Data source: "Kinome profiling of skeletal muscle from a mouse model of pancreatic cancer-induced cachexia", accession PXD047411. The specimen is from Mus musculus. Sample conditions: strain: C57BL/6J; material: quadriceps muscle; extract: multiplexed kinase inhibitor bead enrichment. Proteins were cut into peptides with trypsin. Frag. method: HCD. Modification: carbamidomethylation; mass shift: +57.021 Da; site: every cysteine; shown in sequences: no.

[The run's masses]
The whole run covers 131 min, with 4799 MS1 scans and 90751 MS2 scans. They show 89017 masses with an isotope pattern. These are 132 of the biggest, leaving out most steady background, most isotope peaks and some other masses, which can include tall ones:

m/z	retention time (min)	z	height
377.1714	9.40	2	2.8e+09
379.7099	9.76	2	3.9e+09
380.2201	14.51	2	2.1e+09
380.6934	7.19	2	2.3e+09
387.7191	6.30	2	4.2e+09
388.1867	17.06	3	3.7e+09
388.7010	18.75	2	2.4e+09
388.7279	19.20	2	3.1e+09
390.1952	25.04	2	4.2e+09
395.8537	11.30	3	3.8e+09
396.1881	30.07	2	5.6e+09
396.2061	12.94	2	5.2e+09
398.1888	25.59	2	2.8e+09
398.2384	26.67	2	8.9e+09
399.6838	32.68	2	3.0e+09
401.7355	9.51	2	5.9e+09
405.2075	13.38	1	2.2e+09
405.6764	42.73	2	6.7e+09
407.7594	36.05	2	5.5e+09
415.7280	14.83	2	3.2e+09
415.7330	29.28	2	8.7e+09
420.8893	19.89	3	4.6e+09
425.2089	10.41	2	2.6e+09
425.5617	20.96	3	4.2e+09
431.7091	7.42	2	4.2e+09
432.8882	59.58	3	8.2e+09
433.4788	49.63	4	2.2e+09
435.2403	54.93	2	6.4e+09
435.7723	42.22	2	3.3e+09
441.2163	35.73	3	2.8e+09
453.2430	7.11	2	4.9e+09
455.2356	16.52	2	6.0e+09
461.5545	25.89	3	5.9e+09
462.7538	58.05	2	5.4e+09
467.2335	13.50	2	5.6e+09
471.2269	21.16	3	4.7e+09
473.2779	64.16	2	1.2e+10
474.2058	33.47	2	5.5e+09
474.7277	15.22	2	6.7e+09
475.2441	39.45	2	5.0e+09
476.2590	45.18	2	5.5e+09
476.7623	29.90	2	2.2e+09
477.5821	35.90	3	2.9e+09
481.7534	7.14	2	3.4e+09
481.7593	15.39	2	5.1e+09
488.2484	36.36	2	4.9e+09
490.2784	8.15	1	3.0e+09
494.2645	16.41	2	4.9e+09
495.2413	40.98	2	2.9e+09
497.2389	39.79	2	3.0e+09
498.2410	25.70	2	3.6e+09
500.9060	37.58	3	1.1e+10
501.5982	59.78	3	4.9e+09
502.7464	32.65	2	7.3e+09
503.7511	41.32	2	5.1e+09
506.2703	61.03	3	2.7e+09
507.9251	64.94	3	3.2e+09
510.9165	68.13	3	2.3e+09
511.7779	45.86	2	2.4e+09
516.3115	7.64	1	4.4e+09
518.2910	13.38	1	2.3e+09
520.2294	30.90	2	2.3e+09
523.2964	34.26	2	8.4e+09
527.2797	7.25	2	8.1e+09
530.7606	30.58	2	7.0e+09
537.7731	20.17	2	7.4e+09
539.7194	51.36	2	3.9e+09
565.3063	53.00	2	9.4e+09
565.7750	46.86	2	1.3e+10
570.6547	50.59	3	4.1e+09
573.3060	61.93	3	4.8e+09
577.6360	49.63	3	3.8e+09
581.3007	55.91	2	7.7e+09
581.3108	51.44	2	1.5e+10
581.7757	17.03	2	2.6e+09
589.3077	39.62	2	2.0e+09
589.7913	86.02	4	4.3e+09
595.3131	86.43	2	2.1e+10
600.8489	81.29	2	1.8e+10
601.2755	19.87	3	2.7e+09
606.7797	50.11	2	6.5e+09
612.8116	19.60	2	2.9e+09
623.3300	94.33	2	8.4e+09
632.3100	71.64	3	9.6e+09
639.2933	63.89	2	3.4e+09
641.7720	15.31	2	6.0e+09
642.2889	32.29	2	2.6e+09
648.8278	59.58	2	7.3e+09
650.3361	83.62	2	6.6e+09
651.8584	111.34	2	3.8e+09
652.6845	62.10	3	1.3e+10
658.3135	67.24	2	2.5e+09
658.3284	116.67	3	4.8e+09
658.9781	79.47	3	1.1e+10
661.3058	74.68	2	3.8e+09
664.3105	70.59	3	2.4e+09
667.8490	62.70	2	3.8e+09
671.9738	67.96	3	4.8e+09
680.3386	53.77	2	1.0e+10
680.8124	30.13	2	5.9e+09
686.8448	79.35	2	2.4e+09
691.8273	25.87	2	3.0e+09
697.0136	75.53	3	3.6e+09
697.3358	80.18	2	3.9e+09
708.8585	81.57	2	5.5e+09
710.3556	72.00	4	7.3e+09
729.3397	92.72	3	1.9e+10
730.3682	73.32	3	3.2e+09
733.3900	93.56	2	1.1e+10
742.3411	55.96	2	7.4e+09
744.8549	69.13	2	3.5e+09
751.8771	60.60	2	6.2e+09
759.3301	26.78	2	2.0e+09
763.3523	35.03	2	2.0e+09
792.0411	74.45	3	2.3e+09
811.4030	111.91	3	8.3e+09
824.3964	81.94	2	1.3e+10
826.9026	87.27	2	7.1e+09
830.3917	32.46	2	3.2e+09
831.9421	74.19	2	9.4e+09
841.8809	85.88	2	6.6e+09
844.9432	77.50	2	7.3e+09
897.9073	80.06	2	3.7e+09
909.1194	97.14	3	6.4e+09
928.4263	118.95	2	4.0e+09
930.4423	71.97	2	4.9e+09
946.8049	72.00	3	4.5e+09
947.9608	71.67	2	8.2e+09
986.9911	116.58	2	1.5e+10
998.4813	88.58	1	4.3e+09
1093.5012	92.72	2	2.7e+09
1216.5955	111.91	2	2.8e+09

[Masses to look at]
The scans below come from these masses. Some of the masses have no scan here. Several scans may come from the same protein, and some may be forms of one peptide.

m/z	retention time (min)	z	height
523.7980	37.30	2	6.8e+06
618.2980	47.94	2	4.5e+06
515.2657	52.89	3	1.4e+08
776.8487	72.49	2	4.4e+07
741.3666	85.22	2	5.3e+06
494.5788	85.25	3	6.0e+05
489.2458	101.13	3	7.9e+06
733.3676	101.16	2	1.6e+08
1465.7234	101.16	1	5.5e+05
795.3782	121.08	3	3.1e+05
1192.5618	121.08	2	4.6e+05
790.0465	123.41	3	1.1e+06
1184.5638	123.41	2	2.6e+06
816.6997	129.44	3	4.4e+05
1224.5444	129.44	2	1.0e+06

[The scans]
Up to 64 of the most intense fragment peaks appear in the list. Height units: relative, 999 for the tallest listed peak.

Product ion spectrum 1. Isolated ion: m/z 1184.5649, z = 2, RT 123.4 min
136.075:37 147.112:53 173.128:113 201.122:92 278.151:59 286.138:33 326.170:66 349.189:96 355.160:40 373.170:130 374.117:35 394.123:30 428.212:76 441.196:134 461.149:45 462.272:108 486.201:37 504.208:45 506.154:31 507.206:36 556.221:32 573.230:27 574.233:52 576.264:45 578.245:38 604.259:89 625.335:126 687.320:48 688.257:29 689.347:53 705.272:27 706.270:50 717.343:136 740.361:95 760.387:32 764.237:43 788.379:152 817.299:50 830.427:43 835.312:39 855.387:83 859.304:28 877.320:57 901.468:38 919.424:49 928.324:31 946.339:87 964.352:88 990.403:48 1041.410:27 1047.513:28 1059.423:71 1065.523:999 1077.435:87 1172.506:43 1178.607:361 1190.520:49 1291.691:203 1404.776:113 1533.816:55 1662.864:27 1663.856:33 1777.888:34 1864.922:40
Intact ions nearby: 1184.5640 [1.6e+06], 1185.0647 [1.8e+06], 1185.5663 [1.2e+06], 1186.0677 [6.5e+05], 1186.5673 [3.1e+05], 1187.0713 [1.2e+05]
First choice: SLGDMSDEELLLPIDDYLAMK - almost certain
Fragment ions:
136.075	immonium Y
147.112	y1+
173.128	a2+
201.122	b2+
278.151	y2+
286.138	int LGD
326.170	int PID
349.189	y3+
355.160	b4-H2O+
373.170	b4+
374.117	int DEE
394.123	int DDY
441.196	int PIDD
461.149	int SDEE
462.272	y4+
486.201	b5-H2O+
504.208	b5+
507.206	int IDDY
573.230	b6-H2O+
604.259	int PIDDY
625.335	y5+
688.257	b7-H2O+
706.270	b7+
717.343	int PIDDYL
740.361	y6+
817.299	b8-H2O+
835.312	b8+
855.387	y7+
946.339	b9-H2O+
964.352	b9+
1047.513	y9-H2O+
1059.423	b10-H2O+
1065.523	y9+
1077.435	b10+
1172.506	b11-H2O+
1178.607	y10+
1190.520	b11+
1291.691	y11+
1404.776	y12+
1533.816	y13+
1662.864	y14+
1663.856	y14+ isotope
1777.888	y15+
1864.922	y16+

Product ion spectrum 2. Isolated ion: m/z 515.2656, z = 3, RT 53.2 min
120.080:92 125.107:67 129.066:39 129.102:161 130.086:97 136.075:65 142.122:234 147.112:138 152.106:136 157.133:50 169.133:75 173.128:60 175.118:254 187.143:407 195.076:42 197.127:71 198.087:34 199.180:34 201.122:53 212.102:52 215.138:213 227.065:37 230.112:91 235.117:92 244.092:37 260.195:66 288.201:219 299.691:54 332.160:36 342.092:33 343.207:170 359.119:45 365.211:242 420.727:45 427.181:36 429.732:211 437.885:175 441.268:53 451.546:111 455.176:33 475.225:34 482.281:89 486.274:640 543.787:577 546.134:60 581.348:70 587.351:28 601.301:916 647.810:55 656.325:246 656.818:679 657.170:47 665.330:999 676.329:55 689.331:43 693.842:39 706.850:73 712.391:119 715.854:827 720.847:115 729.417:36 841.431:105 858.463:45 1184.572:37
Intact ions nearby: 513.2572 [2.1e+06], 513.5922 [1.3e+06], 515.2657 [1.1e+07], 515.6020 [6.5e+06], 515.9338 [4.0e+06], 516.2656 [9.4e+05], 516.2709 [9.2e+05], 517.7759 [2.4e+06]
First choice: LTQDDLEMVRPAR - almost certain
Fragment ions:
175.118	y1+
187.143	a2+
197.127	b2-H2O+
212.102	int TQ-H2O
215.138	b2+
230.112	int TQ
244.092	int QD
299.691	y5++
343.207	y3+
359.119	int QDD
365.211	y6++
420.727	y7-H2O++
429.732	y7++
482.281	y4-NH3+
486.274	y8++
543.787	y9++
581.348	y5-NH3+
601.301	b10++
656.325	y11-H2O++
656.818	y11-NH3++
665.330	y11++
676.329	b12-H2O++
706.850	y12-H2O++
712.391	y6-NH3+
715.854	y12++
729.417	y6+
841.431	y7-NH3+
858.463	y7+

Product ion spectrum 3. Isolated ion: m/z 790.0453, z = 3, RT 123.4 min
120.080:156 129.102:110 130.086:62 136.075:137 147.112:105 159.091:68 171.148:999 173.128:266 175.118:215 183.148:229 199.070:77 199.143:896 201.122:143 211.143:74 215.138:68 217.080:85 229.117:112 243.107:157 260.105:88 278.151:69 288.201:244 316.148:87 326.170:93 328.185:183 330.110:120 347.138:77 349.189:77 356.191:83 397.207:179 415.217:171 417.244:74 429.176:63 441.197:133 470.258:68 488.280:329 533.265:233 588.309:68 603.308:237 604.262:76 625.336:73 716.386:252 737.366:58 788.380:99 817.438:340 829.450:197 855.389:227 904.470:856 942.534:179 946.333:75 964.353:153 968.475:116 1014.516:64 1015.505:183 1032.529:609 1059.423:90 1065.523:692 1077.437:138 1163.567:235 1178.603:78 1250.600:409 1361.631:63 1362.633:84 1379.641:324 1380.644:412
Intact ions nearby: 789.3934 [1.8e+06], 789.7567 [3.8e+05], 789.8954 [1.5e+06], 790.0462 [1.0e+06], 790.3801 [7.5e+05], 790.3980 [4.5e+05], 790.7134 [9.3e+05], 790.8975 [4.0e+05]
The same neutral mass as scan 1, at another charge and at about the same time. The peaks in common include scan 1's b10+, y1+, y2+, y3+, y5+, y7+, y9+ and y10+.
First choice: SLGDMSDEELLLPIDDYLAMK - almost certain
Fragment ions:
129.102	y1-H2O+
130.086	y1-NH3+
136.075	immonium Y
147.112	y1+
173.128	a2+
201.122	b2+
278.151	y2+
326.170	int PID
349.189	y3+
441.197	int PIDD
533.265	y9++
604.262	int PIDDY
625.336	y5+
855.389	y7+
946.333	b9-H2O+
964.353	b9+
968.475	y8+
1059.423	b10-H2O+
1065.523	y9+
1077.437	b10+
1178.603	y10+
Looks chimeric with: VVESMQSTLDAEIR [z=2] - y1+ 175.118, b2+ 199.143, y2+ 288.201, b3+ 328.185, b4+ 415.217, y3+ 417.244, y4+ 488.280, y5+ 603.308, y6+ 716.386, y7+ 817.438, y8+ 904.470, y9+ 1032.529, y10+ 1163.567, y11+ 1250.600, y12+ 1379.641

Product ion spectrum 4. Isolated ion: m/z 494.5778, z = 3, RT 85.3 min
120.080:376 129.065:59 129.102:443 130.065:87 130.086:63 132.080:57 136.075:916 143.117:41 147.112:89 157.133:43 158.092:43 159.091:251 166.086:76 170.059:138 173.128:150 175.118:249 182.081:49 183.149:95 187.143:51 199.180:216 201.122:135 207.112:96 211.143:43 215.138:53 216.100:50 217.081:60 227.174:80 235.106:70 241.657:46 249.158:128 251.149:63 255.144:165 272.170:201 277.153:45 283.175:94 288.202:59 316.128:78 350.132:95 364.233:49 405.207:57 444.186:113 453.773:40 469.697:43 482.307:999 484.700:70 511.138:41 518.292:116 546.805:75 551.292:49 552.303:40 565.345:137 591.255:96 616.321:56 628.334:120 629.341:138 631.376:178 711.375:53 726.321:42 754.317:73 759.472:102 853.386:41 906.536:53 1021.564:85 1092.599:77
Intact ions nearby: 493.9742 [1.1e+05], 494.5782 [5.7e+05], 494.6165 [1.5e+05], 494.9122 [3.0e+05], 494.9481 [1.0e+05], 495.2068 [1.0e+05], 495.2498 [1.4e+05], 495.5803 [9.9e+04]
First choice: WEQFYVM[Oxidation]PLPR - almost certain
Fragment ions:
120.080	immonium F
136.075	immonium Y
158.092	y1-NH3+
159.091	immonium W
175.118	y1+
183.149	int PL-CO
211.143	int PL
241.657	y4++
255.144	y2-NH3+
272.170	y2+
316.128	b2+
444.186	b3+
482.307	y4+
565.345	y5-CH4SO+
591.255	b4+
629.341	y5+
726.321	a5+
754.317	b5+
853.386	b6+

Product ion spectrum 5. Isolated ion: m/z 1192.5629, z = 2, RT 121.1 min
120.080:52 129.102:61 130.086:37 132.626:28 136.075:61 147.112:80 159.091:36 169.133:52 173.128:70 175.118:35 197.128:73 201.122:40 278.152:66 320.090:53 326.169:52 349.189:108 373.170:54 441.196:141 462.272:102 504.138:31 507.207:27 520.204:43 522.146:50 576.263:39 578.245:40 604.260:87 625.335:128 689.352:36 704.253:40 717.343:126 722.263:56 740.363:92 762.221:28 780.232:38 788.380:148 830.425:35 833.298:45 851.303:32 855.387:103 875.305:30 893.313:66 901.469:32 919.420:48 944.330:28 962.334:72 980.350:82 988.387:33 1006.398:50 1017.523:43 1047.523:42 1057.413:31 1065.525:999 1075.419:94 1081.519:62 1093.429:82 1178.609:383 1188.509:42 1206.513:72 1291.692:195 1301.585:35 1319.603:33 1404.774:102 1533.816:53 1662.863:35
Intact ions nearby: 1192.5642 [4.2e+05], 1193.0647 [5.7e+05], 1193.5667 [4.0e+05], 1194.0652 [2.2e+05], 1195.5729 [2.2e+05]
Relative to scan 1, this peptide measures about 16.00 Da heavier. Recurring here: that scan's y6+, y7+, y9+, y10+, y11+, y12+, y13+ and y14+. Shifted by that mass: scan 1's b5+ to 520.204, b7+ to 722.263, b8+ to 851.303, b9+ to 980.350, b10+ to 1093.429.
First choice: SLGDM[Oxidation]SDEELLLPIDDYLAMK - almost certain
Fragment ions:
129.102	y1-H2O+
130.086	y1-NH3+
136.075	immonium Y
147.112	y1+
173.128	a2+
201.122	b2+
278.152	y2+
320.090	int GDM[Oxidation]
326.169	int PID
349.189	y3+
373.170	b4+
441.196	int PIDD
462.272	y4+
507.207	int IDDY
520.204	b5+
604.260	int PIDDY
625.335	y5+
704.253	b7-H2O+
717.343	int PIDDYL
722.263	b7+
740.363	y6+
833.298	b8-H2O+
851.303	b8+
855.387	y7+
962.334	b9-H2O+
980.350	b9+
1047.523	y9-H2O+
1065.525	y9+
1075.419	b10-H2O+
1093.429	b10+
1178.609	y10+
1188.509	b11-H2O+
1206.513	b11+
1291.692	y11+
1301.585	b12-H2O+
1319.603	b12+
1404.774	y12+
1533.816	y13+
1662.863	y14+

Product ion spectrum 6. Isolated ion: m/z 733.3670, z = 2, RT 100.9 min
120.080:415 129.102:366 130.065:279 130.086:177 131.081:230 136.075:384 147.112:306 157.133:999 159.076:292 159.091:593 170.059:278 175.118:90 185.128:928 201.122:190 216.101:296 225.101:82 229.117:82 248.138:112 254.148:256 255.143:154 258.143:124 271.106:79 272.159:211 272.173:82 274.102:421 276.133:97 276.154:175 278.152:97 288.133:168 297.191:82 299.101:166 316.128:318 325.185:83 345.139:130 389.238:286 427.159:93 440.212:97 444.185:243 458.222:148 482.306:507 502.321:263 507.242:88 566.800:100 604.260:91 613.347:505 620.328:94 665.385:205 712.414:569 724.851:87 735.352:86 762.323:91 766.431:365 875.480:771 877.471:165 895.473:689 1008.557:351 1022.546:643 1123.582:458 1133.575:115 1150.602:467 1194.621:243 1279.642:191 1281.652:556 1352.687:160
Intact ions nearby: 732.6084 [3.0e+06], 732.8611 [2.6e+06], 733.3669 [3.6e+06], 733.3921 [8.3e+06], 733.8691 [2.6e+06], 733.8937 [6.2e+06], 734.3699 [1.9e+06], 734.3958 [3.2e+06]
Against scan 4, this peptide measures about 15.99 Da lighter. The peaks in common include scan 4's b2+, b3+, y1+, y2+ and y4+. Shifted by that mass: scan 4's y5+ to 613.347.
First choice: WEQFYVMPLPR - almost certain
Fragment ions:
120.080	immonium F
136.075	immonium Y
159.091	immonium W
175.118	y1+
255.143	y2-NH3+
272.173	y2+
288.133	a2+
316.128	b2+
427.159	b3-NH3+
444.185	b3+
482.306	y4+
613.347	y5+
712.414	y6+
724.851	parent-NH3++
875.480	y7+
1022.546	y8+
1133.575	y9-NH3+
1150.602	y9+
1279.642	y10+
Looks chimeric with: LASADIETYLLEK [z=2] - y1+ 147.112, b2+ 185.128, b3+ 272.159, y2+ 276.154, y3+ 389.238, b5+ 458.222, y4+ 502.321, y5+ 665.385, y6+ 766.431, y7+ 895.473, y8+ 1008.557, y9+ 1123.582, y10+ 1194.621, y11+ 1281.652, y12+ 1352.687

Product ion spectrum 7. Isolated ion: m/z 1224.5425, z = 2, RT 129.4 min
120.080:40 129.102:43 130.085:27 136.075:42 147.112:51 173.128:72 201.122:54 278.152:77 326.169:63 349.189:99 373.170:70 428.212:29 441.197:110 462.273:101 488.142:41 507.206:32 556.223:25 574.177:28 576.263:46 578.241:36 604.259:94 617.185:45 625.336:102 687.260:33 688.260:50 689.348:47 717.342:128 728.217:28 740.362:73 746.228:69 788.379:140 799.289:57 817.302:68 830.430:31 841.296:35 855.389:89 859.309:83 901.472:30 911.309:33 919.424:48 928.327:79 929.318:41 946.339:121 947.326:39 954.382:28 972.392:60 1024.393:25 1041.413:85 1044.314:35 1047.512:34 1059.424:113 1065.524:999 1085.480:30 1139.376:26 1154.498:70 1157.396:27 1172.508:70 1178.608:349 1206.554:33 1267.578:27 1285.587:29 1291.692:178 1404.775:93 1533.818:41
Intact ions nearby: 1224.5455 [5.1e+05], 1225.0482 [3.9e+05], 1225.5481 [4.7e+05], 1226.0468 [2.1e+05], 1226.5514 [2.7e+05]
Compared with scan 1, the neutral mass is about 79.96 Da heavier. Recurring here: that scan's y5+, y6+, y7+, y9+, y10+, y11+, y12+ and y13+. Shifted by that mass: scan 1's b9+ to 1044.314, b10+ to 1157.396.
First choice: SLGDMS[Phospho]DEELLLPIDDYLAMK - highly likely
Fragment ions:
129.102	y1-H2O+
130.085	y1-NH3+
136.075	immonium Y
147.112	y1+
173.128	a2+
201.122	b2+
278.152	y2+
326.169	int PID
349.189	y3+
373.170	b4+
441.197	int PIDD
462.273	y4+
507.206	int IDDY
604.259	int PIDDY
625.336	y5+
688.260	b7-H3PO4+
717.342	int PIDDYL
740.362	y6+
817.302	b8-H3PO4+
855.389	y7+
946.339	b9-H3PO4+
1044.314	b9+
1047.512	y9-H2O+
1059.424	b10-H3PO4+
1065.524	y9+
1157.396	b10+
1172.508	b11-H3PO4+
1178.608	y10+
1285.587	b12-H3PO4+
1291.692	y11+
1404.775	y12+
1533.818	y13+

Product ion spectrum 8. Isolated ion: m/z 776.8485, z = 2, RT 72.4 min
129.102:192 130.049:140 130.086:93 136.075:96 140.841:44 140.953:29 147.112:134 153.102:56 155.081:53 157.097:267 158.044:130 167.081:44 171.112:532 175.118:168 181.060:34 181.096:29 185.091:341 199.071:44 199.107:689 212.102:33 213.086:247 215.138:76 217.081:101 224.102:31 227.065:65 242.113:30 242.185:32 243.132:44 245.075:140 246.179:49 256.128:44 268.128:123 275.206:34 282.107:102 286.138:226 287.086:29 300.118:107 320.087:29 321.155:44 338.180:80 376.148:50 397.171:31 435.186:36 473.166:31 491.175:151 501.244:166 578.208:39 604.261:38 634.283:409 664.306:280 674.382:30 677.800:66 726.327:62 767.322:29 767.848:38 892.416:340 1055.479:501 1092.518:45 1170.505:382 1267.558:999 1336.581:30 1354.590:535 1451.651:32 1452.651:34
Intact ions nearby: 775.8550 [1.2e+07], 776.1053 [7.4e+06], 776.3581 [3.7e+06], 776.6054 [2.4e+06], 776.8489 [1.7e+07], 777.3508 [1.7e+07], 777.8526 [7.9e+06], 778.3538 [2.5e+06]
First choice: TPSPDYDLYYYR - almost certain
Fragment ions:
136.075	immonium Y
157.097	int PS-CO
167.081	int PS-H2O
171.112	a2+
175.118	y1+
181.096	b2-H2O+
185.091	int PS
199.107	b2+
213.086	int PD
268.128	b3-H2O+
282.107	int SPD-H2O
286.138	b3+
300.118	int SPD
321.155	y2-NH3+
338.180	y2+
376.148	int PDY
397.171	int PSPD
491.175	int PDYD
501.244	y3+
604.261	int PDYDL
634.283	y9++
664.306	y4+
677.800	y10++
726.327	y11++
767.322	int PDYDLY
767.848	parent-H2O++
892.416	y6+
1055.479	y7+
1170.505	y8+
1267.558	y9+
1336.581	y10-H2O+
1354.590	y10+
1451.651	y11+
1452.651	y11+ isotope

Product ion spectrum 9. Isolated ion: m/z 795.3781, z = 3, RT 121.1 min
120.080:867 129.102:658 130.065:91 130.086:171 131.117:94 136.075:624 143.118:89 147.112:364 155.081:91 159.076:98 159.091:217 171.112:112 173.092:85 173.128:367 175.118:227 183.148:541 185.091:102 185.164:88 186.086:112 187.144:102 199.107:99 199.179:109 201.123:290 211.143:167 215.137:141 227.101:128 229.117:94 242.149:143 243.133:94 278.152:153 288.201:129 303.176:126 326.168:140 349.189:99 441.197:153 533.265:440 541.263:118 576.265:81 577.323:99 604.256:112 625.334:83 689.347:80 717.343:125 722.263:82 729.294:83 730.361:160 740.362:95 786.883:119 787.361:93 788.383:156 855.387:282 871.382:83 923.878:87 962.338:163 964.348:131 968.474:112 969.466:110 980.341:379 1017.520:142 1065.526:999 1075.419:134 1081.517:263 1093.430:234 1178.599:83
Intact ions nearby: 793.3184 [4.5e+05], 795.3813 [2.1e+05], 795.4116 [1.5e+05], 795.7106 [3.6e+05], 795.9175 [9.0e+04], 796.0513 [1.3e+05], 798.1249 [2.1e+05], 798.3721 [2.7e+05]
Same neutral mass as scan 5, in a different charge state and at about the same time. Recurring here: that scan's y1+, y2+, y3+, y5+, y6+, y7+, y9+ and y10+.
First choice: SLGDM[Oxidation]SDEELLLPIDDYLAMK - almost certain
Fragment ions:
129.102	y1-H2O+
130.086	y1-NH3+
136.075	immonium Y
143.118	int LG-CO
147.112	y1+
171.112	int LG
173.128	a2+
183.148	int LP-CO
201.123	b2+
211.143	int LP
215.137	int EL-CO
229.117	int ID
243.133	int EL
278.152	y2+
326.168	int PID
349.189	y3+
441.197	int PIDD
533.265	y9++
604.256	int PIDDY
625.334	y5+
717.343	int PIDDYL
722.263	b7+
740.362	y6+
855.387	y7+
962.338	b9-H2O+
968.474	y8+
980.341	b9+
1065.526	y9+
1075.419	b10-H2O+
1093.430	b10+
1178.599	y10+

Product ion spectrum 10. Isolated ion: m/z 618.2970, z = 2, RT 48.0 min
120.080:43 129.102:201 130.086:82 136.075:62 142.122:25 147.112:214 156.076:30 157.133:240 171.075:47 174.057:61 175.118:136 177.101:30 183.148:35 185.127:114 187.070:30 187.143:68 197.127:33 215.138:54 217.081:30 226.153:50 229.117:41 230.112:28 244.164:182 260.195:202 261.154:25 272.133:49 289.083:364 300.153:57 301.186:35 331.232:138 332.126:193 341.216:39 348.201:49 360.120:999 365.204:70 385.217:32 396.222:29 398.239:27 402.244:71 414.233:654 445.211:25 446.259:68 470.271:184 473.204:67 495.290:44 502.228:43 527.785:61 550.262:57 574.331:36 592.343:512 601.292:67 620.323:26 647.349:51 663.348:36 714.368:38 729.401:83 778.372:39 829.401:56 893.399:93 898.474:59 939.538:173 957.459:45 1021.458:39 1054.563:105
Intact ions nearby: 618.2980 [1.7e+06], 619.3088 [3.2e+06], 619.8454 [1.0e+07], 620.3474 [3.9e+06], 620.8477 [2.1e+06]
Against scan 2, this peptide measures about 308.20 Da lighter. The peaks in common include that scan's b2+ and y1+. Moved by the same mass: that scan's y7+ to 550.262 (y4+ here).
First choice: LTQDDLEM[Oxidation]VR - highly likely
Fragment ions:
175.118	y1+
187.143	a2+
197.127	b2-H2O+
215.138	b2+
502.228	y8-H2O++
550.262	y4+
663.348	y5+
778.372	y6+
829.401	y7-CH4SO+
893.399	y7+
957.459	y8-CH4SO+
1021.458	y8+

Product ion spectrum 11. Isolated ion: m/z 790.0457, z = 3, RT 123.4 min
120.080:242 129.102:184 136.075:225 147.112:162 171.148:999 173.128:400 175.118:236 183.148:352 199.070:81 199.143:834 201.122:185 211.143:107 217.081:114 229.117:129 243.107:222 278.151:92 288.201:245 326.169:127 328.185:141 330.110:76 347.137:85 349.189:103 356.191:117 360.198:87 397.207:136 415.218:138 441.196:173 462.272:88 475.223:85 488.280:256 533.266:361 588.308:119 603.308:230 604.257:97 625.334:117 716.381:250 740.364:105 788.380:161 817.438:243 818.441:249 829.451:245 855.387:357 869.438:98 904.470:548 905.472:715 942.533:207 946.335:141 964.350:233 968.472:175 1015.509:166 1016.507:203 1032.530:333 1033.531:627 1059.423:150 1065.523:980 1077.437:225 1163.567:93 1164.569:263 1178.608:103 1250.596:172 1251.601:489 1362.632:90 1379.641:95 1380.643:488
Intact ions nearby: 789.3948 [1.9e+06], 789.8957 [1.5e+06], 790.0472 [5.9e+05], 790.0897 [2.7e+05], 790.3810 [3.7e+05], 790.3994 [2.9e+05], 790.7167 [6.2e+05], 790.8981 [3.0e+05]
The same neutral mass as scan 1, in a different charge state and at about the same time. Shared peaks include that scan's y2+, y3+, y4+, y5+, y6+, y7+, y9+ and y10+.
First choice: SLGDMSDEELLLPIDDYLAMK - almost certain
Fragment ions:
129.102	y1-H2O+
136.075	immonium Y
147.112	y1+
173.128	a2+
201.122	b2+
278.151	y2+
326.169	int PID
349.189	y3+
441.196	int PIDD
462.272	y4+
533.266	y9++
604.257	int PIDDY
625.334	y5+
740.364	y6+
855.387	y7+
946.335	b9-H2O+
964.350	b9+
968.472	y8+
1059.423	b10-H2O+
1065.523	y9+
1077.437	b10+
1178.608	y10+
Looks chimeric with: VVESMQSTLDAEIR [z=2] - y1+ 175.118, b2+ 199.143, y2+ 288.201, b3+ 328.185, b4+ 415.218, y4+ 488.280, y5+ 603.308, y7+ 817.438, y8+ 904.470, y9+ 1032.530, y10+ 1163.567, y11+ 1250.596, y12+ 1379.641

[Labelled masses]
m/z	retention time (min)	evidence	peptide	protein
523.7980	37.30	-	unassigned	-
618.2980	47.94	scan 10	LTQDDLEM[Oxidation]VR	Ttn
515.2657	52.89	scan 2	LTQDDLEMVRPAR	Ttn
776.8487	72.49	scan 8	TPSPDYDLYYYR	Ttn
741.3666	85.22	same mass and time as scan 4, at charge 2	WEQFYVM[Oxidation]PLPR	Ttn
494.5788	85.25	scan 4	WEQFYVM[Oxidation]PLPR	Ttn
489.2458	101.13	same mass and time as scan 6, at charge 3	WEQFYVMPLPR	Ttn
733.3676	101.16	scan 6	WEQFYVMPLPR	Ttn
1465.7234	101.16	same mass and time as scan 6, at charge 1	WEQFYVMPLPR	Ttn
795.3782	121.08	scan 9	SLGDM[Oxidation]SDEELLLPIDDYLAMK	Ttn
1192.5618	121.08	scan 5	SLGDM[Oxidation]SDEELLLPIDDYLAMK	Ttn
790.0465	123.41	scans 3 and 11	SLGDMSDEELLLPIDDYLAMK	Ttn
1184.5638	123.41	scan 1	SLGDMSDEELLLPIDDYLAMK	Ttn
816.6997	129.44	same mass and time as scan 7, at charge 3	SLGDMS[Phospho]DEELLLPIDDYLAMK	Ttn
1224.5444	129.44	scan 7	SLGDMS[Phospho]DEELLLPIDDYLAMK	Ttn

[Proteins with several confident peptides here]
- Scans 1, 2, 3, 4, 5, 6, 7, 8, 9, 10 and 11: 5 peptides of Titin (Ttn, A2ASS6). These scans cover residues 33820-33830, 33844-33856, 33859-33870 and 33875-33895 of its 35213 residues.